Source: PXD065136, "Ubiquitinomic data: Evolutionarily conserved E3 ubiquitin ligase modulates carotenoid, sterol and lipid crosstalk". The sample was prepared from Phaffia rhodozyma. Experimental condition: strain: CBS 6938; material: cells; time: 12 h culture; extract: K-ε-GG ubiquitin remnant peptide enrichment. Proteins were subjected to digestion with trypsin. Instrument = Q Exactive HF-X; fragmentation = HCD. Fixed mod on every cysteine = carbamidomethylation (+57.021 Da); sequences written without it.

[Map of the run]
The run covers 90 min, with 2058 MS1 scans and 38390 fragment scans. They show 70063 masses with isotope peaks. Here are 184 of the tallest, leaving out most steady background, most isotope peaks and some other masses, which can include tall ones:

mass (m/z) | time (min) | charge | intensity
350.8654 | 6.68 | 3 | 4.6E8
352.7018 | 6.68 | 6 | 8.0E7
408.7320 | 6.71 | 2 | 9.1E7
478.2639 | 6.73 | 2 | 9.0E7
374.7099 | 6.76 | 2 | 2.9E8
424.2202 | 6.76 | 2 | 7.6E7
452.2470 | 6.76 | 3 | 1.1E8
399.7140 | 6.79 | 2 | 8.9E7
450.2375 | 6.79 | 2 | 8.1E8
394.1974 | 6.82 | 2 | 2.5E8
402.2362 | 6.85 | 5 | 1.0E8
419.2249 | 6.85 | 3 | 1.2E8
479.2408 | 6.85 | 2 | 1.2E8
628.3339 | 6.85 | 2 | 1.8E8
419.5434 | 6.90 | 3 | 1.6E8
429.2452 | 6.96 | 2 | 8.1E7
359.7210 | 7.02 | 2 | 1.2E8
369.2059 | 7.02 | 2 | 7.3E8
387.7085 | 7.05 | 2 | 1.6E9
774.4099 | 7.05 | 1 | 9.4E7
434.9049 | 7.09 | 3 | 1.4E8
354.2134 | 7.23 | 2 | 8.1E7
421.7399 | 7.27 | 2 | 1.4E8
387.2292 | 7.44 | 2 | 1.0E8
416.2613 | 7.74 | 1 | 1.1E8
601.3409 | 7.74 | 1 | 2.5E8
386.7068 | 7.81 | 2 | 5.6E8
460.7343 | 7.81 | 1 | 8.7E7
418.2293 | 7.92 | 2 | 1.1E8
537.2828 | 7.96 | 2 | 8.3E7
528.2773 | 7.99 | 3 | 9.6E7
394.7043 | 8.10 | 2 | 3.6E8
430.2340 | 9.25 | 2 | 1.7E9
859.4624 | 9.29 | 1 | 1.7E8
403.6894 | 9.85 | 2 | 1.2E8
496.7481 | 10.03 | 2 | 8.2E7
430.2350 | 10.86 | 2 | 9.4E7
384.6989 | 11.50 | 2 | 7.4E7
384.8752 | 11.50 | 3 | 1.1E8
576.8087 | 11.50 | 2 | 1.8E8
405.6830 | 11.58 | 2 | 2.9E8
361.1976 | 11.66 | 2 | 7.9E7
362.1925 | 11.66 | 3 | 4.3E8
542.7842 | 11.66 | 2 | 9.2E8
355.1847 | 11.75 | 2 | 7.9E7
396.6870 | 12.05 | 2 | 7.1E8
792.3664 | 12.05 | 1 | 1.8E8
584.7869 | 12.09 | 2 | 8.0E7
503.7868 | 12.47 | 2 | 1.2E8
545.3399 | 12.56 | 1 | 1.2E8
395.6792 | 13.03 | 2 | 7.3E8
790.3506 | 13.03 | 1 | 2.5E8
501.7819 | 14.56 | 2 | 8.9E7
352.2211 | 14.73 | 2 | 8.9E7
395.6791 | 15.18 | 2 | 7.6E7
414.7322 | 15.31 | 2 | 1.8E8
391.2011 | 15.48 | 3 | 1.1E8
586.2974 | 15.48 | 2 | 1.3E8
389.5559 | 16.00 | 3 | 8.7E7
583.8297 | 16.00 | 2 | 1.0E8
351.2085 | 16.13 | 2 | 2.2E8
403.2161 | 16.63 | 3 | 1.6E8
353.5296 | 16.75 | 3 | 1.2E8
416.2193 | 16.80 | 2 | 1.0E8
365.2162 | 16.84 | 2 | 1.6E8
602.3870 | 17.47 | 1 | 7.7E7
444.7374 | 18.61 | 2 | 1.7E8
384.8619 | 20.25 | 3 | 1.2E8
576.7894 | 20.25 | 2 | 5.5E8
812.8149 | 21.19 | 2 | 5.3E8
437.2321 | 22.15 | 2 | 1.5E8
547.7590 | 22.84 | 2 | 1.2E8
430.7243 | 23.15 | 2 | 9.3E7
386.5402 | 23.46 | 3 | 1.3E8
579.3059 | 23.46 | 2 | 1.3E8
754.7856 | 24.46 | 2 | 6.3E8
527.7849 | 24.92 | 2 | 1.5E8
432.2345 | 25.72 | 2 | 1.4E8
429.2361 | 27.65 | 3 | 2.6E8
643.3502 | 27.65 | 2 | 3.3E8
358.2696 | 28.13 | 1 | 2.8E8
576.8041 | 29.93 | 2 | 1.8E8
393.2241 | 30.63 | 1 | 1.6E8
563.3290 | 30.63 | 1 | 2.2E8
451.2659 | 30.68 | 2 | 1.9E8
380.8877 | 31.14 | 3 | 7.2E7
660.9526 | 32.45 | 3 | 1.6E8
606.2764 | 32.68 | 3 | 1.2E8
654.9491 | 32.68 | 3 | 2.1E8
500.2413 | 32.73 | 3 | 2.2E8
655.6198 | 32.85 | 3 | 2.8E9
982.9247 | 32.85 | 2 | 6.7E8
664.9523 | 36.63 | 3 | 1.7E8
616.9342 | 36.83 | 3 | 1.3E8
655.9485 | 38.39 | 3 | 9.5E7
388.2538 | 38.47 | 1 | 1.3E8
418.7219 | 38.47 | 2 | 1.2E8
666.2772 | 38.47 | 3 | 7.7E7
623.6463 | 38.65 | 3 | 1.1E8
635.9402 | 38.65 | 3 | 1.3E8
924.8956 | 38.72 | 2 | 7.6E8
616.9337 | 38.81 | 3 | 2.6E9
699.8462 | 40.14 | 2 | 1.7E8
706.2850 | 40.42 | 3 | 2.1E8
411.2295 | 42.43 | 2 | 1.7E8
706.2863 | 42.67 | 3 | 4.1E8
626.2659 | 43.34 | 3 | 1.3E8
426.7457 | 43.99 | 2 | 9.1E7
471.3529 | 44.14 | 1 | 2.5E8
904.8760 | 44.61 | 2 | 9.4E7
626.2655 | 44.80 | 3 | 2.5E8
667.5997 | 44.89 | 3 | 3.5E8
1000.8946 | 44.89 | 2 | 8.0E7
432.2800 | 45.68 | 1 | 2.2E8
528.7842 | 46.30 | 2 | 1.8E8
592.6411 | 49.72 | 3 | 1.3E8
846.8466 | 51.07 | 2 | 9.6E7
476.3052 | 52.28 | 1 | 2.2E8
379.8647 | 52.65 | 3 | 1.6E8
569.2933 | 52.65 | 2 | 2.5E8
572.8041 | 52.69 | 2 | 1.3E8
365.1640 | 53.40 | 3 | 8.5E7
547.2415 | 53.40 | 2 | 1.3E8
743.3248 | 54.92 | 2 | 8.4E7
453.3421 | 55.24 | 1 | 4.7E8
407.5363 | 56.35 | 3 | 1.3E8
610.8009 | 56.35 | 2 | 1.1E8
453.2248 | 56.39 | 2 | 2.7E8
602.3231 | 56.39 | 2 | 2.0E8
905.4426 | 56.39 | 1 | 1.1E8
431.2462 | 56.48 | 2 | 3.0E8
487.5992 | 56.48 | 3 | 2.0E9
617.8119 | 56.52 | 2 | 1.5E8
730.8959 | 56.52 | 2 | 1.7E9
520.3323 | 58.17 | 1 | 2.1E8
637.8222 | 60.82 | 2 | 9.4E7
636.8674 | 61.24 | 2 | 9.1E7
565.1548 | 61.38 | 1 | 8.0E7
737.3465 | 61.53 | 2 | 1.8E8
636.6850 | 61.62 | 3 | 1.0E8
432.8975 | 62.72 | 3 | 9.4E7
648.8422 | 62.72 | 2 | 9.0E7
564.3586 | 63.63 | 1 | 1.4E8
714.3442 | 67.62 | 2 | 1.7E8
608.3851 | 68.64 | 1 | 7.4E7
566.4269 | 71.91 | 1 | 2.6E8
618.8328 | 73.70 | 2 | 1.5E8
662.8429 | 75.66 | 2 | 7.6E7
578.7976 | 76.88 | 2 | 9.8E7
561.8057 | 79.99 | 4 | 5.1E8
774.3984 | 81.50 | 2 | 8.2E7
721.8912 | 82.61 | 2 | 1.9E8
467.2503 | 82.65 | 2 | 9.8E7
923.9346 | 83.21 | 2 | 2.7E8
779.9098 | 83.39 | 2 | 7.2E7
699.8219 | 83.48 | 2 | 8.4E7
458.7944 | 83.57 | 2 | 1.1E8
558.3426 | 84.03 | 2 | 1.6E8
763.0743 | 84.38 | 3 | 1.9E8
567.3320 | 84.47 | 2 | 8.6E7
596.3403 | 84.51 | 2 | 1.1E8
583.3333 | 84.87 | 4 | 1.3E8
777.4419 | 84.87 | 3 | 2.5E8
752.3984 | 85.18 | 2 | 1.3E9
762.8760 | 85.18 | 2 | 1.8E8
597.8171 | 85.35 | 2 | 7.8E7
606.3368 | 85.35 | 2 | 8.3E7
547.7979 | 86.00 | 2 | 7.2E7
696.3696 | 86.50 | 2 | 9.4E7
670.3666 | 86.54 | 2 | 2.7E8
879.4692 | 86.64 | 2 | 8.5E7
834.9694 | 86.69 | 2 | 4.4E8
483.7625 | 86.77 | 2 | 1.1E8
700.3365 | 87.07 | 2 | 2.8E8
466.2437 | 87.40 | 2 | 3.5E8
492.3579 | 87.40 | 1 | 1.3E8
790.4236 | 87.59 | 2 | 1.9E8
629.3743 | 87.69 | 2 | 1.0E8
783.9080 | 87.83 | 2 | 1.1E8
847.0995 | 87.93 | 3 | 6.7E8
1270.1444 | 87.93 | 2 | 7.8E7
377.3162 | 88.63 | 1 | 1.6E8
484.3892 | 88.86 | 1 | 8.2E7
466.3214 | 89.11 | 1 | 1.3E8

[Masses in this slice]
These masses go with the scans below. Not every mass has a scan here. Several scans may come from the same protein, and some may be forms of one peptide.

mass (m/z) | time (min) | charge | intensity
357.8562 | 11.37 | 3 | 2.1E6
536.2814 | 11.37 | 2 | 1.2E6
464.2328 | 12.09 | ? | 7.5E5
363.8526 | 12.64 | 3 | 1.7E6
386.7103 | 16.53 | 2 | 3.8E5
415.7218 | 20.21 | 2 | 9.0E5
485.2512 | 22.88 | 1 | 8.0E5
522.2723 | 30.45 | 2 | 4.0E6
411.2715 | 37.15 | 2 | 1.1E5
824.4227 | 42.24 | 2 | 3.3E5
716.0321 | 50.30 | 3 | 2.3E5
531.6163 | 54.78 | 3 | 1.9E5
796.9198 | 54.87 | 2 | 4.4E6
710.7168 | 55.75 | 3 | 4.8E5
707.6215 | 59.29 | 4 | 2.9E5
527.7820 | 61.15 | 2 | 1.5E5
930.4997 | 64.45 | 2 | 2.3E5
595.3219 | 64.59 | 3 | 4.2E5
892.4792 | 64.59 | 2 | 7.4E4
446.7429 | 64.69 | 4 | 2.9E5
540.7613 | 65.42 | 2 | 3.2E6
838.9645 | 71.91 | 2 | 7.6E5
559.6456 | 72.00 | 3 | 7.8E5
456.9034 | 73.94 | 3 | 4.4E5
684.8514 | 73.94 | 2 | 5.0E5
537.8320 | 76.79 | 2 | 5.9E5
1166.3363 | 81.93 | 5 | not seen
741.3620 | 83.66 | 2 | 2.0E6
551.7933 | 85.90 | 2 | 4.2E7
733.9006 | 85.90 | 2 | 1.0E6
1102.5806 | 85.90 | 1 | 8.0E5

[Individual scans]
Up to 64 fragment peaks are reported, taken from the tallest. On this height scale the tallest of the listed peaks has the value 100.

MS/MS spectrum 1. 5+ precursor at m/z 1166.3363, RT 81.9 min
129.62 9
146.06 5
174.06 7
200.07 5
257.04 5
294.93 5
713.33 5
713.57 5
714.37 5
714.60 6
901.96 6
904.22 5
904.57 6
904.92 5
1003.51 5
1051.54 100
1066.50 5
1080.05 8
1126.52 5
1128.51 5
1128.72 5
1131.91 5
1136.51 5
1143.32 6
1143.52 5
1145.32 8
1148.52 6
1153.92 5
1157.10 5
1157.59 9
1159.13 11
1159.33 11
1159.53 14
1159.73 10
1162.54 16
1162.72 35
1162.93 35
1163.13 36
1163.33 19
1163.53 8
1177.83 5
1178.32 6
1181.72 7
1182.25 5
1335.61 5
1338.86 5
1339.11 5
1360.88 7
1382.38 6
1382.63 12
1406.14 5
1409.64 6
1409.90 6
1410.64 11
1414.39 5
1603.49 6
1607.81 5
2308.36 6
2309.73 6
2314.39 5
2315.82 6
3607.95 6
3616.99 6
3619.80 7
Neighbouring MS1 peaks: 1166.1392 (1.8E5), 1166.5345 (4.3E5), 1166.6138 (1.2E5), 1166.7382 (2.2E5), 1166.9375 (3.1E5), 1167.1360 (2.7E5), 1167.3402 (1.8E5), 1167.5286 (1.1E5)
Ranked matches: no peptide assigned

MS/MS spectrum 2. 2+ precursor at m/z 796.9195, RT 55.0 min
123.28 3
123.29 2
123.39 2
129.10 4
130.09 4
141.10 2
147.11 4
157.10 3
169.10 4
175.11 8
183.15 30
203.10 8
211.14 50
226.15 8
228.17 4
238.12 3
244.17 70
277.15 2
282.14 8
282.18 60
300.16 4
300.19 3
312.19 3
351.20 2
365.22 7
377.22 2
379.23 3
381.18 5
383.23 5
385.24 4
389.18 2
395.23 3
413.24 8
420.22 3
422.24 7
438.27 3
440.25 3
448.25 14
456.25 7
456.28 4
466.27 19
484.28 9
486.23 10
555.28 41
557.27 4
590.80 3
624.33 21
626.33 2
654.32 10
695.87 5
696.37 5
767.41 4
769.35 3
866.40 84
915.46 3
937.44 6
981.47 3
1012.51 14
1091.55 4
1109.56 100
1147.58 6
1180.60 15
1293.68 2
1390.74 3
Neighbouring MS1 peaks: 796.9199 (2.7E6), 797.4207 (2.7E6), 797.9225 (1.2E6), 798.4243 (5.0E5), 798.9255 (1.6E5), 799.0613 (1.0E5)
Ranked matches:
1. TTPLAPPYQPAPDPK (secure, 99%)
From: Uncharacterized protein (A0A0F7SL74, Phaffia rhodozyma)
What each peak is: y1 = 147.11; y2 = 244.17; y4 = 456.25; y6 = 624.33; y8 = 915.46; y9 = 1012.51; y10 = 1109.56; y10^2 = 555.28; y11 = 1180.60; y11^2 = 590.80; y12 = 1293.68; y13 = 1390.74; y13^2 = 695.87; b2 = 203.10; b3 = 300.16; b4 = 413.24; b5 = 484.28; y1-H2O = 129.10; y1-NH3 = 130.09; y2-H2O = 226.15; y10-H2O = 1091.55; b3-H2O = 282.14; b4-H2O = 395.23; b5-H2O = 466.27; a2 = 175.11; a4 = 385.24; a5 = 456.28; internal AP-CO = 141.10; internal AP = 169.10; internal PL-CO = 183.15; internal PL = 211.14; internal PLA = 282.18; internal TPL = 312.19; internal PLAP = 379.23; internal PAPD = 381.18; internal TPLA = 383.23; internal PYQ = 389.18; internal PPYQ = 486.23; internal PYQPA = 557.27; internal PPYQPA = 654.32; y13^2 isotope = 696.37

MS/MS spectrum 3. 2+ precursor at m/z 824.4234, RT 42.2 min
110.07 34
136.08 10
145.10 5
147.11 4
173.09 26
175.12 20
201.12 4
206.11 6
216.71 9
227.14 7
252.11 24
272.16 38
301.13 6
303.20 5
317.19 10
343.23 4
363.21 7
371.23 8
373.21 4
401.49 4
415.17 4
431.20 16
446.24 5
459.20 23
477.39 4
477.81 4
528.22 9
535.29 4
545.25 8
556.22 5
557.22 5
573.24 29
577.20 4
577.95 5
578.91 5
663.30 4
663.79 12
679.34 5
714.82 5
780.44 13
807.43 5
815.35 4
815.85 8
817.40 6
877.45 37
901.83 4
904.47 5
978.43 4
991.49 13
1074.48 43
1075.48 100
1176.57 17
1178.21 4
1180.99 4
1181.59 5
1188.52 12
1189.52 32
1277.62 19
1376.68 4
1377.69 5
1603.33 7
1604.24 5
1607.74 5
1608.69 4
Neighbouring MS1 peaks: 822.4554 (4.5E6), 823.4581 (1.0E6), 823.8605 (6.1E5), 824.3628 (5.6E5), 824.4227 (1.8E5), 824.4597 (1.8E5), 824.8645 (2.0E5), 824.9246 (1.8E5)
Ranked matches:
1. TAVVTGQNPTGSTMGVK (secure, 99%)
From: Aromatic amino acid aminotransferase and related proteins (A0A0F7SUL7, Phaffia rhodozyma)
What each peak is: y1 = 147.11; y3 = 303.20; y5 = 535.29; y7 = 679.34; y9 = 877.45; y10 = 991.49; y12 = 1176.57; y13 = 1277.62; y14 = 1376.68; b2 = 173.09; b3 = 272.16; b4 = 371.23; a2 = 145.10; a4 = 343.23; y14 isotope = 1377.69

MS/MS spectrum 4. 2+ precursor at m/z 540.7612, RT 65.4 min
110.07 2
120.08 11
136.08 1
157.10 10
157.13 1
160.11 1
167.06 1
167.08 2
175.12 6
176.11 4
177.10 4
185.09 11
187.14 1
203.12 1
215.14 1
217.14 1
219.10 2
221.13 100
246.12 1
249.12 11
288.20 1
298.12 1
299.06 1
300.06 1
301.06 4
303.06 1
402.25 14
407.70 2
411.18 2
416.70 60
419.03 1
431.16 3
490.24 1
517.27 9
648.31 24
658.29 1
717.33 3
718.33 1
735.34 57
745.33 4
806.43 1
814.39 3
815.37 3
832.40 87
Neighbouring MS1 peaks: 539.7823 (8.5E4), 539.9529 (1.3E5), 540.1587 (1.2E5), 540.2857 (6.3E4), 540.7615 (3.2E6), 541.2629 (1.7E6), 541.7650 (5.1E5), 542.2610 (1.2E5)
Ranked matches:
1. TFPSMDNLR (secure, 99%)
From: Uncharacterized protein (A0A0F7SL74, Phaffia rhodozyma)
What each peak is: y1 = 175.12; y2 = 288.20; y3 = 402.25; y4 = 517.27; y5 = 648.31; y6 = 735.34; y7 = 832.40; y7^2 = 416.70; y8^2 = 490.24; b2 = 249.12; y6-H2O = 717.33; y7-H2O = 814.39; y7-NH3 = 815.37; y7-H2O^2 = 407.70; a2 = 221.13; internal PS-CO = 157.10; internal PS-H2O = 167.08; internal PS = 185.09; internal PSMD = 431.16; internal PSMDNL = 658.29; Imm-F = 120.08

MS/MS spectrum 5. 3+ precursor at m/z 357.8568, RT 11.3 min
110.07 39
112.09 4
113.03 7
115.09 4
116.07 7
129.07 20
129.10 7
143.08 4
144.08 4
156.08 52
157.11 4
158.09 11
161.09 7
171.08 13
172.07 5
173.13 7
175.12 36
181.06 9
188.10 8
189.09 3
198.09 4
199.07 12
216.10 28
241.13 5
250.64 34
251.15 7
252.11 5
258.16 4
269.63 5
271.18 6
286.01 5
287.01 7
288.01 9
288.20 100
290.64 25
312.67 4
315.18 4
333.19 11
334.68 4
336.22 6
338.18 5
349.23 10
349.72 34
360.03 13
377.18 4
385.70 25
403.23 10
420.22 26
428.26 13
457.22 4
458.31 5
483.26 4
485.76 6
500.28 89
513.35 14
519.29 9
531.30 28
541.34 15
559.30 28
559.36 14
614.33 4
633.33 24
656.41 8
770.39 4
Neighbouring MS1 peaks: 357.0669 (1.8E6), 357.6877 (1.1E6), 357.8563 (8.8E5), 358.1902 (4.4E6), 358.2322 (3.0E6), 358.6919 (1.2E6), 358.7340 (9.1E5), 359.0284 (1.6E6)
Ranked matches:
1. TSLHNVSGTR (secure, 99%)
From: Mitochondrial intermediate peptidase 1 (A0A0F7SRR7, Phaffia rhodozyma)
What each peak is: y1 = 175.12; y3 = 333.19; y4 = 420.22; y5 = 519.29; y6 = 633.33; y7 = 770.39; y7^2 = 385.70; y9^2 = 485.76; b2 = 189.09; y1-H2O = 157.11; y1-NH3 = 158.09; y2-H2O = 258.16; y3-H2O = 315.18; y7-NH3^2 = 377.18; b2-H2O = 171.08; a2 = 161.09; internal SLH = 338.18; Imm-H = 110.07; Imm-R-NH3 = 112.09

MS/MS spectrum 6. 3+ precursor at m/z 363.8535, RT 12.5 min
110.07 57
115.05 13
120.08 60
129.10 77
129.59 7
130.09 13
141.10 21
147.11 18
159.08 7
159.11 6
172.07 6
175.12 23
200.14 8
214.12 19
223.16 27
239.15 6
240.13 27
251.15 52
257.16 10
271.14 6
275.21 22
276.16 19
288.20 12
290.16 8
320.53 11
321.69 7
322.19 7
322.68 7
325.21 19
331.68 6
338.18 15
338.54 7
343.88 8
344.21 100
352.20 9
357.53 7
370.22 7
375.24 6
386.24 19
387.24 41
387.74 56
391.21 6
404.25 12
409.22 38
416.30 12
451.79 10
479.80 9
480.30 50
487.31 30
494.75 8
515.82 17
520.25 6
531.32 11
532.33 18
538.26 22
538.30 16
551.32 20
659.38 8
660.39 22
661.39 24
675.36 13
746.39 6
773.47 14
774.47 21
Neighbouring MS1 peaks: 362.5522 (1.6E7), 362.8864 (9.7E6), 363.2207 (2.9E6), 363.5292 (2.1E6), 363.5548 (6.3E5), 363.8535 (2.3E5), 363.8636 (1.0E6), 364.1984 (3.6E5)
Ranked matches:
1. TGNAAHYTVR (secure, 99%)
From: Mitochondrial intermediate peptidase 1 (A0A0F7SRR7, Phaffia rhodozyma)
What each peak is: y1 = 175.12; y3 = 375.24; y4 = 538.30; y5 = 675.36; y5^2 = 338.18; y6 = 746.39; y7^2 = 409.22; y9^2 = 494.75; b2 = 159.08; y2-NH3 = 257.16; Imm-H = 110.07
Apparently also in the isolation window: HLTGEFEKK, 3+, precursor 363.53. Ions: y1 = 147.11; b2 = 251.15; y2 = 275.21; b3 = 352.20; y3 = 404.25; b5 = 538.26; y4 = 551.32

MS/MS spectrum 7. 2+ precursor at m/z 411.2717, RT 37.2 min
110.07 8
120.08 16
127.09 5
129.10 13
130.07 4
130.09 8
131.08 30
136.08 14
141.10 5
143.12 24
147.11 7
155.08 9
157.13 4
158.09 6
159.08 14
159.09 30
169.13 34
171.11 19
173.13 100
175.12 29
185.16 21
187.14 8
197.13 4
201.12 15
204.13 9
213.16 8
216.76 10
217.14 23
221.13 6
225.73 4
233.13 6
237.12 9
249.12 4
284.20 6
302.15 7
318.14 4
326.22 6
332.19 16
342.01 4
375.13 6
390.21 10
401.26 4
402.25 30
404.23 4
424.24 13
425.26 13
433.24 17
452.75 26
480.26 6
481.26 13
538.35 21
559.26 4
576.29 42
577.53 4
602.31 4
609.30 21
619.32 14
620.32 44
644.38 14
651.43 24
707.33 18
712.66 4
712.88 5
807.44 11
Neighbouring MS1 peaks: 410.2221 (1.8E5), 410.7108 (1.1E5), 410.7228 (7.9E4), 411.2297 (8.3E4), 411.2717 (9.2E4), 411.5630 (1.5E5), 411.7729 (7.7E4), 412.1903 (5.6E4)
Ranked matches:
1. AVLLLHR (probable, 90%)
From: Mitochondrial intermediate peptidase 1 (A0A0F7SRR7, Phaffia rhodozyma)
What each peak is: y1 = 175.12; y3 = 425.26; y4 = 538.35; y5 = 651.43; y5^2 = 326.22; b2 = 171.11; b3 = 284.20; y1-NH3 = 158.09; a2 = 143.12; Imm-H = 110.07

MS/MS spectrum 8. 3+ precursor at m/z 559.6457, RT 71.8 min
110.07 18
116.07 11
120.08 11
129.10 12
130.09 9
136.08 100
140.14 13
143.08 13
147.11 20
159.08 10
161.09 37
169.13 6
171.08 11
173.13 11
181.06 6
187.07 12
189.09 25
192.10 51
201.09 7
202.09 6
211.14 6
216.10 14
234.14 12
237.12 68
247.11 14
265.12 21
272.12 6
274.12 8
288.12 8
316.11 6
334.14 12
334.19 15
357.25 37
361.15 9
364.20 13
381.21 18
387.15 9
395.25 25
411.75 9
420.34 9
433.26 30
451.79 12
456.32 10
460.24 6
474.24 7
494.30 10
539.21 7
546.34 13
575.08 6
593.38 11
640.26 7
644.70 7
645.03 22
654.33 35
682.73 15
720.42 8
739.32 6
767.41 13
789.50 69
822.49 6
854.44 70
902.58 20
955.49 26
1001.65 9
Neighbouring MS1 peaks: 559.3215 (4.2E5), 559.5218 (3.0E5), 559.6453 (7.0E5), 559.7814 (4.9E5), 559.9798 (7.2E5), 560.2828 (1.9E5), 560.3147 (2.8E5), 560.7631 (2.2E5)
Ranked matches:
1. TSTGEEAVLPVHVPLK (secure, 99%)
From: Mitochondrial/chloroplast ribosomal protein L19 (A0A0F7SHH9, Phaffia rhodozyma)
What each peak is: y1 = 147.11; y3 = 357.25; y4 = 456.32; y5 = 593.38; y7 = 789.50; y7^2 = 395.25; y8 = 902.58; y8^2 = 451.79; y9 = 1001.65; b2 = 189.09; y1-H2O = 129.10; y1-NH3 = 130.09; b2-H2O = 171.08; b3-H2O = 272.12; a2 = 161.09; internal TGE = 288.12; internal GEE = 316.11; internal PVH = 334.19; internal GEEA = 387.15; internal PVHV = 433.26; Imm-H = 110.07
Apparently also in the isolation window: YTSICLFSK, 2+, precursor 559.78. Ions: y2 = 234.14; b2 = 265.12; y3 = 381.21; y4 = 494.30; y5 = 654.33; y6 = 767.41; y7 = 854.44; y8 = 955.49

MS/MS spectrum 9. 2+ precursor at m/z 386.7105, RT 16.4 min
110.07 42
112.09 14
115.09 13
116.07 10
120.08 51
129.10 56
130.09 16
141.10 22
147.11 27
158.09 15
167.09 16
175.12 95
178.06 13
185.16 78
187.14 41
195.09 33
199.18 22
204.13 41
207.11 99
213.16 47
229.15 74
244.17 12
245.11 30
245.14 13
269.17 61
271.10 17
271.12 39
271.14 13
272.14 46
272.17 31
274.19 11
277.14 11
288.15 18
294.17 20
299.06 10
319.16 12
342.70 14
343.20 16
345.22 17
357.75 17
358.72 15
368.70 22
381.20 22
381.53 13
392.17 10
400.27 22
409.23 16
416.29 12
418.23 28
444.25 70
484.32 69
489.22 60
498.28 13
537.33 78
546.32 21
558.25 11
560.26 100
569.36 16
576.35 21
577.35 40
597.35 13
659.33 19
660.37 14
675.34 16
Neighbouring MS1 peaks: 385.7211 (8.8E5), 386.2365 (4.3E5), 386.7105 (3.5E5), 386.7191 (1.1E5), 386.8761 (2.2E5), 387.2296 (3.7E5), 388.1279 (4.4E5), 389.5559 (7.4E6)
Ranked matches:
1. IVAPGCR (secure, 98%)
From: Aromatic amino acid aminotransferase and related proteins (A0A0F7SUL7, Phaffia rhodozyma)
What each peak is: y1 = 175.12; y3 = 392.17; y4 = 489.22; y4^2 = 245.11; y5 = 560.26; y6 = 659.33; b2 = 213.16; y1-NH3 = 158.09; a2 = 185.16; Imm-R-NH3 = 112.09

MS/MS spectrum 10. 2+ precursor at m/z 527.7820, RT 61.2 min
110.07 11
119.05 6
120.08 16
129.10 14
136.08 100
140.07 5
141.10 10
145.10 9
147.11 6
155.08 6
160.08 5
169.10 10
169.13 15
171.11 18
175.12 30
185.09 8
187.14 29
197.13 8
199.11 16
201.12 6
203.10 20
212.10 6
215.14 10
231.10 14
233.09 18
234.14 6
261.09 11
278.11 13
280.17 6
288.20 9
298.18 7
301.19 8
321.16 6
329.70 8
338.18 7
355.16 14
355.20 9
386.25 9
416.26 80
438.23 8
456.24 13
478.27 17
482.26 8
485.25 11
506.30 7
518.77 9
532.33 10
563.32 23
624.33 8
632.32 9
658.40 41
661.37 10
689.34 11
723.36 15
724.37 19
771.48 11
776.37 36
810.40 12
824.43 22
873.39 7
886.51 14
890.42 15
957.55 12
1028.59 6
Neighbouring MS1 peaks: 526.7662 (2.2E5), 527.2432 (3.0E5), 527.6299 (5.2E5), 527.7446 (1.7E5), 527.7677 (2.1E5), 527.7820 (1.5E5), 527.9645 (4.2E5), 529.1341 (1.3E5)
Ranked matches:
1. QTLAYPFSK (uncertain, 40%)
From: Mitochondrial/chloroplast ribosomal protein L19 (A0A0F7SHH9, Phaffia rhodozyma), if the peptide is right
What each peak is: y1 = 147.11; y2 = 234.14; y4 = 478.27; y1-H2O = 129.10; b2-H2O = 212.10; precursor-H2O^2 = 518.77; Imm-F = 120.08; Imm-Y = 136.08

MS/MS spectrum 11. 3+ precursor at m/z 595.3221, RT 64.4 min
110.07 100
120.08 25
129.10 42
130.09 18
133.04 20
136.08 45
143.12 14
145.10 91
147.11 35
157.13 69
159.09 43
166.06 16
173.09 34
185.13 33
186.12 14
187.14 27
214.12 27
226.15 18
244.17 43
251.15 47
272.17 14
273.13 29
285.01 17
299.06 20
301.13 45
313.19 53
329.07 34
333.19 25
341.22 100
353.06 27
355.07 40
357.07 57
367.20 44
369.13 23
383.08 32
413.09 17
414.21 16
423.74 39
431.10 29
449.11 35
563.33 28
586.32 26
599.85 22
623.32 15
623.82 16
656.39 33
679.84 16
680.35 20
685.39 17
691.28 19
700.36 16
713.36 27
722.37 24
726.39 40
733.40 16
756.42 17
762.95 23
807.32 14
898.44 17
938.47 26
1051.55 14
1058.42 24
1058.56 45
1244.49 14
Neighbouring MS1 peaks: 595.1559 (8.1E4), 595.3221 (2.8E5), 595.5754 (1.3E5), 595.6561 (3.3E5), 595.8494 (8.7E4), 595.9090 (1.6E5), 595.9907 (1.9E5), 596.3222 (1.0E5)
Ranked matches:
1. ALQIHYPDIHGPTPPK (secure, 99%)
From: Aromatic amino acid aminotransferase and related proteins (A0A0F7SUL7, Phaffia rhodozyma)
What each peak is: y1 = 147.11; y2 = 244.17; y3 = 341.22; y7 = 733.40; y7^2 = 367.20; y8^2 = 423.74; y10 = 1058.56; y12^2 = 679.84; b2 = 185.13; b3 = 313.19; b5 = 563.33; b6 = 726.39; b8 = 938.47; b9 = 1051.55; b11^2 = 623.32; b13^2 = 722.37; y1-H2O = 129.10; y1-NH3 = 130.09; y2-H2O = 226.15; b13-H2O^2 = 713.36; a2 = 157.13; internal IH = 251.15; internal HY-CO = 273.13; internal HY = 301.13; internal IHY = 414.21; Imm-H = 110.07; Imm-Y = 136.08; b11^2 isotope = 623.82; y12^2 isotope = 680.35

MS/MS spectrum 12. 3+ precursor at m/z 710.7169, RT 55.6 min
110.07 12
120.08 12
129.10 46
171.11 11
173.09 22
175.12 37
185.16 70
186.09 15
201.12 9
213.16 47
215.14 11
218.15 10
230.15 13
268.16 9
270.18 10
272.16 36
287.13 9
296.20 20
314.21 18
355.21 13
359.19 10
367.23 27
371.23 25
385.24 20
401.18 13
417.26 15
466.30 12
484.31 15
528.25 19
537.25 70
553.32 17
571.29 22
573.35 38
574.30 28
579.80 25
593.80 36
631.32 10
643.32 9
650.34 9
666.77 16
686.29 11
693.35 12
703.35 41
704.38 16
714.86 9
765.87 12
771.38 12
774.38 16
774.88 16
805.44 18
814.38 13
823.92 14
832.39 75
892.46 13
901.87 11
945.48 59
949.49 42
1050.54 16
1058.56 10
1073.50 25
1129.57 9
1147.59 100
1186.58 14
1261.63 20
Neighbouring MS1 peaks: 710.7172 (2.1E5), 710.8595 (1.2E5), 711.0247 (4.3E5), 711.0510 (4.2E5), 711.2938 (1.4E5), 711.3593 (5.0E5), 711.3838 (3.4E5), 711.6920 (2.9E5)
Ranked matches:
1. VLTAVVTGQNPTGSTMGVK(gg)R (secure, 99%)
From: Aromatic amino acid aminotransferase and related proteins (A0A0F7SUL7, Phaffia rhodozyma)
What each peak is: y1 = 175.12; y2 = 417.26; y4 = 573.35; y5 = 704.38; y6 = 805.44; y7 = 892.46; y8 = 949.49; y9 = 1050.54; y10 = 1147.59; y10^2 = 574.30; y11 = 1261.63; y11^2 = 631.32; y14^2 = 774.38; y15^2 = 823.92; b2 = 213.16; b3 = 314.21; b4 = 385.24; b5 = 484.31; y10-H2O = 1129.57; y13-H2O^2 = 714.86; y14-NH3^2 = 765.87; b3-H2O = 296.20; b4-H2O = 367.23; b5-H2O = 466.30; a2 = 185.16; internal AV = 171.11; internal TA = 173.09; internal GQ = 186.09; internal VT = 201.12; internal LT = 215.14; internal AVV = 270.18; internal TAV = 272.16; internal TGQ = 287.13; internal TAVV = 371.23; internal TGQN = 401.18; y14^2 isotope = 774.88

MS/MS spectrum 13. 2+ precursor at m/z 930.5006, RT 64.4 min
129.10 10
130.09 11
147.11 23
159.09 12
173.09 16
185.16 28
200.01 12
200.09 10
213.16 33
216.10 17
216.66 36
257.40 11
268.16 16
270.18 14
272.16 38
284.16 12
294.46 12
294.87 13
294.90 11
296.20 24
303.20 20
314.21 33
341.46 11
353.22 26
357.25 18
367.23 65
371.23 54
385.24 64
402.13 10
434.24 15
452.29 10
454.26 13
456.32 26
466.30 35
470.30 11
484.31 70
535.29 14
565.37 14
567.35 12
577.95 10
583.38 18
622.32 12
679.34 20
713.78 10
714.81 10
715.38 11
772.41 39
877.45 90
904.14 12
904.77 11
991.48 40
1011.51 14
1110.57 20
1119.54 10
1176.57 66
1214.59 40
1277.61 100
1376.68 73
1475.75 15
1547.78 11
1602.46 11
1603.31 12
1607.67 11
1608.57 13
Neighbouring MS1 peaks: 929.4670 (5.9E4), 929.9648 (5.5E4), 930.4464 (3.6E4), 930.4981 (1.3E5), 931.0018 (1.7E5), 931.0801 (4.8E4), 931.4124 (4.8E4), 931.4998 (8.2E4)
Compared with scan 3, the neutral mass is about 212.15 Da heavier. The peaks in common include that scan's y3, y5, y7, y9, y10, y12, y13 and y14. Moved by the same mass: scan 3's b2 to 385.24 (b4 here), b3 to 484.31 (b5 here), b4 to 583.38 (b6 here).
Ranked matches:
1. VLTAVVTGQNPTGSTMGVK (secure, 99%)
From: Aromatic amino acid aminotransferase and related proteins (A0A0F7SUL7, Phaffia rhodozyma)
What each peak is: y1 = 147.11; y3 = 303.20; y4 = 434.24; y5 = 535.29; y6 = 622.32; y7 = 679.34; y9 = 877.45; y10 = 991.48; y11 = 1119.54; y12 = 1176.57; y13 = 1277.61; y14 = 1376.68; y15 = 1475.75; b2 = 213.16; b3 = 314.21; b4 = 385.24; b5 = 484.31; b6 = 583.38; y1-H2O = 129.10; y1-NH3 = 130.09; b3-H2O = 296.20; b4-H2O = 367.23; b5-H2O = 466.30; b6-H2O = 565.37; a2 = 185.16; a4 = 357.25; a5 = 456.32; internal TA = 173.09; internal AVV = 270.18; internal TAV = 272.16; internal TAVV = 371.23

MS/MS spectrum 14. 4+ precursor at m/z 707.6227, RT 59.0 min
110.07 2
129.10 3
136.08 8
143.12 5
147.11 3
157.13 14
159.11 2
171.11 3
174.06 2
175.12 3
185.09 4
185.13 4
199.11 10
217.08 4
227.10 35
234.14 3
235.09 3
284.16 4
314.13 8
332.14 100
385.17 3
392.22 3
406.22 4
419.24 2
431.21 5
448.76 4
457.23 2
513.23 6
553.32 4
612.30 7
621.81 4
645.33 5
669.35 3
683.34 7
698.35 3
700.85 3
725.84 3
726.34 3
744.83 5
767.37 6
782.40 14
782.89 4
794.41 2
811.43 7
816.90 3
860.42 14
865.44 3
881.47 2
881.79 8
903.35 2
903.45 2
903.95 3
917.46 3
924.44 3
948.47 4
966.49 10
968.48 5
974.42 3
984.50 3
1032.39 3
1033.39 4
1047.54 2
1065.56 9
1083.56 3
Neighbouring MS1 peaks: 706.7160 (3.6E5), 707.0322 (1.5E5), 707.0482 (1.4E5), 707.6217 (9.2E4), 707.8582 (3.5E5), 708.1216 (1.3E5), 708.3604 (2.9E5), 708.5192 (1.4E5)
Ranked matches:
1. ALPASK(gg)AELISVDEPQHSTELHAAAK (uncertain, 60%)
From: Aromatic amino acid aminotransferase and related proteins (A0A0F7SUL7, Phaffia rhodozyma), if the peptide is right
What each peak is: y1 = 147.11; y12^2 = 645.33; y14^2 = 767.37; y15^2 = 816.90; y16^2 = 860.42; y24^3 = 881.79; b2 = 185.13; y1-H2O = 129.10; y13-H2O^2 = 700.85; b8-NH3 = 865.44; a2 = 157.13; Imm-H = 110.07

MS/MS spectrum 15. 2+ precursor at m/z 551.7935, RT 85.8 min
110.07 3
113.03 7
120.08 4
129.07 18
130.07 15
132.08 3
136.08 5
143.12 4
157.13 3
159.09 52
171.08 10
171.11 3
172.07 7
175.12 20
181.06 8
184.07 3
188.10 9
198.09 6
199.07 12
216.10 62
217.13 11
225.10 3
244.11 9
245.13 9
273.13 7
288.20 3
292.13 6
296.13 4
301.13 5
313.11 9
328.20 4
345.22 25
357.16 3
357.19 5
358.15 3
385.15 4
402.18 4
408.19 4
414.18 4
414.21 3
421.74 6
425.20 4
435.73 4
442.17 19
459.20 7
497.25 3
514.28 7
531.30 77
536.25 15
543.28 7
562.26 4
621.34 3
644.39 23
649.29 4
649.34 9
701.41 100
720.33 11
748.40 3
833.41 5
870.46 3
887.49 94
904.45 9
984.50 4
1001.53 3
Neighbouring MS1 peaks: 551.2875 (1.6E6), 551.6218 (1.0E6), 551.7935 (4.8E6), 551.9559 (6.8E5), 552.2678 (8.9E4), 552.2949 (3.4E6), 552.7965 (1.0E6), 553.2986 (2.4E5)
Ranked matches:
1. TNWGIWGIR (secure, 99%)
From: Uncharacterized protein (A0A0F7SL74, Phaffia rhodozyma)
What each peak is: y1 = 175.12; y2 = 288.20; y3 = 345.22; y4 = 531.30; y5 = 644.39; y6 = 701.41; y7 = 887.49; y8 = 1001.53; b2 = 216.10; b3 = 402.18; b4 = 459.20; y3-NH3 = 328.20; y4-NH3 = 514.28; y7-NH3 = 870.46; y7-NH3^2 = 435.73; y8-NH3 = 984.50; b2-H2O = 198.09; b2-NH3 = 199.07; b3-NH3 = 385.15; b4-NH3 = 442.17; a2 = 188.10; precursor-NH3^2 = 543.28; internal GI-CO = 143.12; internal GI = 171.11; internal WG = 244.11; internal NW-CO = 273.13; internal NW = 301.13; internal WGI = 357.19; internal NWG = 358.15; internal GIWG = 414.21; Imm-W = 159.09
Apparently also in the isolation window: PFYQLVAIASHYDK, 3+, precursor 551.29. Ions: b2 = 245.13; b3 = 408.19; y3 = 425.20; b4 = 536.25; y4 = 562.26; y6 = 720.33; b6 = 748.40; y7 = 833.41; y8 = 904.45

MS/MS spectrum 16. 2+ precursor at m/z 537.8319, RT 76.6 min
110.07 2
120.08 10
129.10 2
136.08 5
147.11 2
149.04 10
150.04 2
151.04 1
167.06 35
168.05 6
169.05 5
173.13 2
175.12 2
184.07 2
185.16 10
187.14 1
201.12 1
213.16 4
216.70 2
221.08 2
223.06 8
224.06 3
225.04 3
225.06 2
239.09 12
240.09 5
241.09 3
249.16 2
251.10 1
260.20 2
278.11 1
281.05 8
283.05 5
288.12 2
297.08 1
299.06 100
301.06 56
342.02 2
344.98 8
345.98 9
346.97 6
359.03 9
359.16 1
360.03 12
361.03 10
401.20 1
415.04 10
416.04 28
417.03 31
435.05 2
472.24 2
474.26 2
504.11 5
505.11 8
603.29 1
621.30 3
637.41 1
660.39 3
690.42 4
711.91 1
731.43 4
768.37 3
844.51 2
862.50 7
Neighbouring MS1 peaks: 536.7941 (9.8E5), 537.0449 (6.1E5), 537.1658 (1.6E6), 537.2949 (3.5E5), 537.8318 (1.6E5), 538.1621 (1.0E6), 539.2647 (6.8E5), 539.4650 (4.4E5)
Ranked matches:
1. IVTAPSVLFK (probable, 90%)
From: Aromatic amino acid aminotransferase and related proteins (A0A0F7SUL7, Phaffia rhodozyma)
What each peak is: y1 = 147.11; y6 = 690.42; y8 = 862.50; b2 = 213.16; y1-H2O = 129.10; a2 = 185.16; Imm-F = 120.08

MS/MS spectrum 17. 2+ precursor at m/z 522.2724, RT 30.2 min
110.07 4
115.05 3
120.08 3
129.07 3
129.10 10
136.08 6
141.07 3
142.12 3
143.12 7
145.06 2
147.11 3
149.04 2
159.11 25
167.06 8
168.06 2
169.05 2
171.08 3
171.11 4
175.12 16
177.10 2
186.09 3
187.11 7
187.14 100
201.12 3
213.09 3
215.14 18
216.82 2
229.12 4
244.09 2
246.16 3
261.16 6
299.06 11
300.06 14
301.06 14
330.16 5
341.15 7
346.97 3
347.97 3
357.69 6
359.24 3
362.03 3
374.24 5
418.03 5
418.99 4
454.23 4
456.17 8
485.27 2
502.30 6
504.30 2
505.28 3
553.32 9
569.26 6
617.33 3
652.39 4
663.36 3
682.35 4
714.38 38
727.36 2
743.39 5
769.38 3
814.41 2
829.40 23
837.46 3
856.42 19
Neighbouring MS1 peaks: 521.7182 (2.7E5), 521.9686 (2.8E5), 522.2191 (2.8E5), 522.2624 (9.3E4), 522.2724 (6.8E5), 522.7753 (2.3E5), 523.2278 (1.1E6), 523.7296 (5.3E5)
Ranked matches:
1. TIDPDQINK (secure, 99%)
From: Aromatic amino acid aminotransferase and related proteins (A0A0F7SUL7, Phaffia rhodozyma)
What each peak is: y1 = 147.11; y2 = 261.16; y3 = 374.24; y4 = 502.30; y5 = 617.33; y6 = 714.38; y6^2 = 357.69; y7 = 829.40; b2 = 215.14; b3 = 330.16; y1-H2O = 129.10; y4-NH3 = 485.27; a2 = 187.14; internal ID-CO = 201.12; internal DP = 213.09; internal ID = 229.12; internal DQ = 244.09; internal PDQ = 341.15; internal PDQI = 454.23; internal DPDQ = 456.17

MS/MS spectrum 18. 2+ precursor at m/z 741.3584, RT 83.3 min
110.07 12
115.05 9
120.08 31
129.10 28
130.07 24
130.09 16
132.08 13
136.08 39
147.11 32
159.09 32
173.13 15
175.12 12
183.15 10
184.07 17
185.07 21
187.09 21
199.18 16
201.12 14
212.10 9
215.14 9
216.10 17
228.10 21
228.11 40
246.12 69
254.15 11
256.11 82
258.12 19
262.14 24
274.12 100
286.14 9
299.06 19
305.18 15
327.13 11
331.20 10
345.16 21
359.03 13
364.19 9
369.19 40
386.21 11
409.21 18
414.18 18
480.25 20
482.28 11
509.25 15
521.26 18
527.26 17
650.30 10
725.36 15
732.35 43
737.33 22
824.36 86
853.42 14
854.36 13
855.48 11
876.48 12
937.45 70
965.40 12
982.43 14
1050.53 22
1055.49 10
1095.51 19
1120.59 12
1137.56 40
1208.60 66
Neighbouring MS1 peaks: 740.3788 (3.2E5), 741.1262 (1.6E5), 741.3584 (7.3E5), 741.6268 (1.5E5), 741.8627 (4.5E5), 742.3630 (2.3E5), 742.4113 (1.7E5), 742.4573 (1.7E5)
Ranked matches:
1. SWASLLSSESESAK (secure, 99%)
From: WD40 repeat protein (A0A0F7SJH3, Phaffia rhodozyma)
What each peak is: y1 = 147.11; y3 = 305.18; y5 = 521.26; y6 = 650.30; y7 = 737.33; y8 = 824.36; y9 = 937.45; y10 = 1050.53; y11 = 1137.56; y12 = 1208.60; b2 = 274.12; b3 = 345.16; y1-H2O = 129.10; y1-NH3 = 130.09; y2-NH3 = 201.12; b2-H2O = 256.11; b4-H2O = 414.18; b5-H2O = 527.26; a2 = 246.12; precursor-H2O^2 = 732.35; internal WA = 258.12; Imm-W = 159.09

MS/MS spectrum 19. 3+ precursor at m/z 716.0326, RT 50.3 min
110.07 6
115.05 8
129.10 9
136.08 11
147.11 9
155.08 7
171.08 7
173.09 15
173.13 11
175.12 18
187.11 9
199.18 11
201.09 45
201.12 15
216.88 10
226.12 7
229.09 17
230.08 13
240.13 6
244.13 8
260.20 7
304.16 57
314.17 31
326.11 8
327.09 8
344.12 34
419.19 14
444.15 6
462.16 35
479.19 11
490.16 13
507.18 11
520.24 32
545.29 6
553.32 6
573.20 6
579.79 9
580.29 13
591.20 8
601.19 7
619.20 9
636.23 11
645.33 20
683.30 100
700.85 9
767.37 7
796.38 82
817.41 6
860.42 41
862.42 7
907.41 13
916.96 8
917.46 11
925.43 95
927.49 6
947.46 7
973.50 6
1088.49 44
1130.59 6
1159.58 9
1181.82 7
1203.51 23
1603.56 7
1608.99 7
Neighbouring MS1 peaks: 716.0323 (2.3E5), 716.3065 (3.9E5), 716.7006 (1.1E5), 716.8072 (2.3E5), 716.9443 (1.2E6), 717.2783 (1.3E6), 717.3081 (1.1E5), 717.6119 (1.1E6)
Ranked matches:
1. AELISVDEPQHSTELHAAAK (probable, 90%)
From: Aromatic amino acid aminotransferase and related proteins (A0A0F7SUL7, Phaffia rhodozyma)
What each peak is: y1 = 147.11; y9 = 927.49; y12^2 = 645.33; y14^2 = 767.37; y16^2 = 860.42; y17^2 = 916.96; y18^2 = 973.50; b2 = 201.09; b3 = 314.17; y1-H2O = 129.10; y2-NH3 = 201.12; y13-H2O^2 = 700.85; a2 = 173.09; Imm-H = 110.07; y17^2 isotope = 917.46
Apparently also in the isolation window: GGNDYEIYTDER, 2+, precursor 716.31. Ions: b2 = 115.05; y1 = 175.12; b3 = 229.09; y2 = 304.16; b4 = 344.12; y3 = 419.19; b5 = 507.18; y4 = 520.24; b6 = 636.23; y5 = 683.30; y6 = 796.38; y7 = 925.43; y8 = 1088.49; y9 = 1203.51

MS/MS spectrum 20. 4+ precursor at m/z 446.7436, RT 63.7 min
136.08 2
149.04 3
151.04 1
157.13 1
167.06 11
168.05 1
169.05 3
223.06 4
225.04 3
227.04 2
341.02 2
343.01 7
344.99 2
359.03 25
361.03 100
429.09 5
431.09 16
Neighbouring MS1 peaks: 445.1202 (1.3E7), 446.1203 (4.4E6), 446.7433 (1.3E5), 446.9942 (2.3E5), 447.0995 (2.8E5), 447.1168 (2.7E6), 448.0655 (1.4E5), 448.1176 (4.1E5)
Ranked matches:
1. ALQIHYPDIHGPTPPK (uncertain, 60%)
From: Aromatic amino acid aminotransferase and related proteins (A0A0F7SUL7, Phaffia rhodozyma), if the peptide is right
What each peak is: a2 = 157.13; Imm-Y = 136.08

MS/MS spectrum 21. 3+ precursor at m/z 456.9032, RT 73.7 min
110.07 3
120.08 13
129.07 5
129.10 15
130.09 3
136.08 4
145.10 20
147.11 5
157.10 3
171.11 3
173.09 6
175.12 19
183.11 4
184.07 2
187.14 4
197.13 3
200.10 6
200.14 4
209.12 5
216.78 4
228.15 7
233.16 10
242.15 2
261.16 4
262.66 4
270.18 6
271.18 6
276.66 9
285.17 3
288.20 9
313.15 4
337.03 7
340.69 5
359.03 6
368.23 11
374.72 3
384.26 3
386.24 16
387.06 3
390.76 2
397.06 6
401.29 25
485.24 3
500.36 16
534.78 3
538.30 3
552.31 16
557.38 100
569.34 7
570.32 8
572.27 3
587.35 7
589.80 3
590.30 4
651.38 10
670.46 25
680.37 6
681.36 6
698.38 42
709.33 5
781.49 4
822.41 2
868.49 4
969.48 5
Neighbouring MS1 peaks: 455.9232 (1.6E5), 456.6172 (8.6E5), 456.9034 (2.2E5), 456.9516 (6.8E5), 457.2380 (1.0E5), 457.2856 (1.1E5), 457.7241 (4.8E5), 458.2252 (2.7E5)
Ranked matches:
1. TAQVFLHDFYK (probable, 90%)
From: Mitochondrial intermediate peptidase 1 (A0A0F7SRR7, Phaffia rhodozyma)
What each peak is: y1 = 147.11; y4 = 572.27; y5 = 709.33; y6 = 822.41; y7 = 969.48; y7^2 = 485.24; y8^2 = 534.78; b2 = 173.09; y1-H2O = 129.10; y1-NH3 = 130.09; y9-H2O^2 = 589.80; y9-NH3^2 = 590.30; a2 = 145.10; Imm-H = 110.07; Imm-F = 120.08; Imm-Y = 136.08

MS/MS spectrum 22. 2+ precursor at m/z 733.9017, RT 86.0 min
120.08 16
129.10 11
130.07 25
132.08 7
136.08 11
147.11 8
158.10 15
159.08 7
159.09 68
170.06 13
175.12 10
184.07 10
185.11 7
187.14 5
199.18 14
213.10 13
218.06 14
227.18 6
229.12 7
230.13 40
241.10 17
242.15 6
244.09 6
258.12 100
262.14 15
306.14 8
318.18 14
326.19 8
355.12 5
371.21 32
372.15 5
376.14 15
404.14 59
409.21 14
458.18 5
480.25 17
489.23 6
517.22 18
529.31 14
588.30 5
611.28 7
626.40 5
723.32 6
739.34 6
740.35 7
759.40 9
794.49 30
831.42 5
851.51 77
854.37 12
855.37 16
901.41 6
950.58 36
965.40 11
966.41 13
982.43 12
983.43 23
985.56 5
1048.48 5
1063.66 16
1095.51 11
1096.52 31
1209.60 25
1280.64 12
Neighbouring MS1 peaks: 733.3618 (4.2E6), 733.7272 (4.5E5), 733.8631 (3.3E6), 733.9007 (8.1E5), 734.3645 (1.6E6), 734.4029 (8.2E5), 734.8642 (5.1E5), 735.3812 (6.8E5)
Ranked matches:
1. CGWLVGPAPLIQR (secure, 99%)
From: Aromatic amino acid aminotransferase and related proteins (A0A0F7SUL7, Phaffia rhodozyma)
What each peak is: y1 = 175.12; y5 = 626.40; y7 = 794.49; y8 = 851.51; y9 = 950.58; y10 = 1063.66; b2 = 218.06; b3 = 404.14; b4 = 517.22; a3 = 376.14; a4 = 489.23; Imm-W = 159.09
Apparently also in the isolation window: WALLQDQMAFDK, 2+, precursor 733.36. Ions: y1 = 147.11; b2 = 258.12; y2 = 262.14; b3 = 371.21; y3 = 409.21; y4 = 480.25; y5 = 611.28; y6 = 739.34; y7 = 854.37; y8 = 982.43; y9 = 1095.51

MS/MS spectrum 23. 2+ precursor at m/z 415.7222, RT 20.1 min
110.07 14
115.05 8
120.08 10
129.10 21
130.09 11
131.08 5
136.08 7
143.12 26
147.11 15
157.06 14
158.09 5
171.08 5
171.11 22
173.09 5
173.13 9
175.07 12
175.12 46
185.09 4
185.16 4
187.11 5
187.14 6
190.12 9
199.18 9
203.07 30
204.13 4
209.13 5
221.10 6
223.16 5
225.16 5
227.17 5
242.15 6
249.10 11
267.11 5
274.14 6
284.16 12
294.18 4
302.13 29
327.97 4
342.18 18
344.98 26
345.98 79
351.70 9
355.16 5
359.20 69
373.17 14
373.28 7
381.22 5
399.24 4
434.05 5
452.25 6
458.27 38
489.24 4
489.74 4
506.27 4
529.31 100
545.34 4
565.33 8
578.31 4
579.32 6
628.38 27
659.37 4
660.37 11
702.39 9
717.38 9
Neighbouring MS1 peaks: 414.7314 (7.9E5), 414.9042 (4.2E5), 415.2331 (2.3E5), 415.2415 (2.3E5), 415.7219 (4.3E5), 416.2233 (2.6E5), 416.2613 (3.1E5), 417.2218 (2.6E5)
Ranked matches:
1. SDVAVPSR (secure, 99%)
From: Aromatic amino acid aminotransferase and related proteins (A0A0F7SUL7, Phaffia rhodozyma)
What each peak is: y1 = 175.12; y3 = 359.20; y4 = 458.27; y5 = 529.31; y6 = 628.38; b2 = 203.07; b3 = 302.13; b4 = 373.17; y1-NH3 = 158.09; y3-NH3 = 342.18; b4-H2O = 355.16; a2 = 175.07; a3 = 274.14; internal VA-CO = 143.12; internal VA = 171.11; internal PS = 185.09; internal VPS = 284.16

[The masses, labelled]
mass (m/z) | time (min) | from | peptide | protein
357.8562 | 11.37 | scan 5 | TSLHNVSGTR | Mitochondrial intermediate peptidase 1 (A0A0F7SRR7)
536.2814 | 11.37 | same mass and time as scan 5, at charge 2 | TSLHNVSGTR | Mitochondrial intermediate peptidase 1 (A0A0F7SRR7)
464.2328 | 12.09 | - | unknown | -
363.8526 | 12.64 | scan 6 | TGNAAHYTVR | Mitochondrial intermediate peptidase 1 (A0A0F7SRR7)
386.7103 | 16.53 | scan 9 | IVAPGCR | Aromatic amino acid aminotransferase and related proteins (A0A0F7SUL7)
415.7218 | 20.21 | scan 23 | SDVAVPSR | Aromatic amino acid aminotransferase and related proteins (A0A0F7SUL7)
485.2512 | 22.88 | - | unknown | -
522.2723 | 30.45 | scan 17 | TIDPDQINK | Aromatic amino acid aminotransferase and related proteins (A0A0F7SUL7)
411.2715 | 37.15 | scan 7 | AVLLLHR | Mitochondrial intermediate peptidase 1 (A0A0F7SRR7)
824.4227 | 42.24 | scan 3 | TAVVTGQNPTGSTMGVK | Aromatic amino acid aminotransferase and related proteins (A0A0F7SUL7)
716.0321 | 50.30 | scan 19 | AELISVDEPQHSTELHAAAK | Aromatic amino acid aminotransferase and related proteins (A0A0F7SUL7)
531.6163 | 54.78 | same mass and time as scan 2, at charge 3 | TTPLAPPYQPAPDPK | Uncharacterized protein (A0A0F7SL74)
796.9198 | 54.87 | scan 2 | TTPLAPPYQPAPDPK | Uncharacterized protein (A0A0F7SL74)
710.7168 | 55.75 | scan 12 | VLTAVVTGQNPTGSTMGVK(gg)R | Aromatic amino acid aminotransferase and related proteins (A0A0F7SUL7)
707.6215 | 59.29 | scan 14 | ALPASK(gg)AELISVDEPQHSTELHAAAK (uncertain) | Aromatic amino acid aminotransferase and related proteins (A0A0F7SUL7), if the peptide is right
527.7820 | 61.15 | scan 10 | QTLAYPFSK (only a guess) | Mitochondrial/chloroplast ribosomal protein L19 (A0A0F7SHH9), if the peptide is right
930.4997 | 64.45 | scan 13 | VLTAVVTGQNPTGSTMGVK | Aromatic amino acid aminotransferase and related proteins (A0A0F7SUL7)
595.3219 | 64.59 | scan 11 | ALQIHYPDIHGPTPPK | Aromatic amino acid aminotransferase and related proteins (A0A0F7SUL7)
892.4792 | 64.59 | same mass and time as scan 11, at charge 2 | ALQIHYPDIHGPTPPK | Aromatic amino acid aminotransferase and related proteins (A0A0F7SUL7)
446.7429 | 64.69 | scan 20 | ALQIHYPDIHGPTPPK (uncertain) | Aromatic amino acid aminotransferase and related proteins (A0A0F7SUL7), if the peptide is right
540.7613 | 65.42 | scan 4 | TFPSMDNLR | Uncharacterized protein (A0A0F7SL74)
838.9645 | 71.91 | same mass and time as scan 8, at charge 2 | TSTGEEAVLPVHVPLK | Mitochondrial/chloroplast ribosomal protein L19 (A0A0F7SHH9)
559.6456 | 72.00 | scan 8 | TSTGEEAVLPVHVPLK | Mitochondrial/chloroplast ribosomal protein L19 (A0A0F7SHH9)
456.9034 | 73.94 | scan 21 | TAQVFLHDFYK | Mitochondrial intermediate peptidase 1 (A0A0F7SRR7)
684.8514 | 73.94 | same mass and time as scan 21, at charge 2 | TAQVFLHDFYK | Mitochondrial intermediate peptidase 1 (A0A0F7SRR7)
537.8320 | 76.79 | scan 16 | IVTAPSVLFK | Aromatic amino acid aminotransferase and related proteins (A0A0F7SUL7)
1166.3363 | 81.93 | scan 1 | unknown | -
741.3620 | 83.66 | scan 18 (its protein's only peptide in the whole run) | SWASLLSSESESAK | WD40 repeat protein (A0A0F7SJH3) (rests on one peptide)
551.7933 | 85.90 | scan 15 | TNWGIWGIR | Uncharacterized protein (A0A0F7SL74)
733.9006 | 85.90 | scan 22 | CGWLVGPAPLIQR | Aromatic amino acid aminotransferase and related proteins (A0A0F7SUL7)
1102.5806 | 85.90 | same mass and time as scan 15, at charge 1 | TNWGIWGIR | Uncharacterized protein (A0A0F7SL74)

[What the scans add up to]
- Scans 2, 4 and 15: 3 peptides of Uncharacterized protein (A0A0F7SL74, Phaffia rhodozyma). These scans cover residues 69-83, 205-213 and 647-655 of its 679 residues.
- Scans 3, 9, 11, 12, 13, 16, 17, 19, 22 and 23: 10 peptides of Aromatic amino acid aminotransferase and related proteins (A0A0F7SUL7, Phaffia rhodozyma). These scans cover residues 2-10, 17-36, 247-266, 289-304, 327-346 and 454-471 of its 508 residues. Scans 14 and 20 may belong here too.
- Scans 5, 6, 7 and 21: 4 peptides of Mitochondrial intermediate peptidase 1 (A0A0F7SRR7, Phaffia rhodozyma). These scans cover residues 103-109, 202-212, 490-499 and 589-598 of its 798 residues.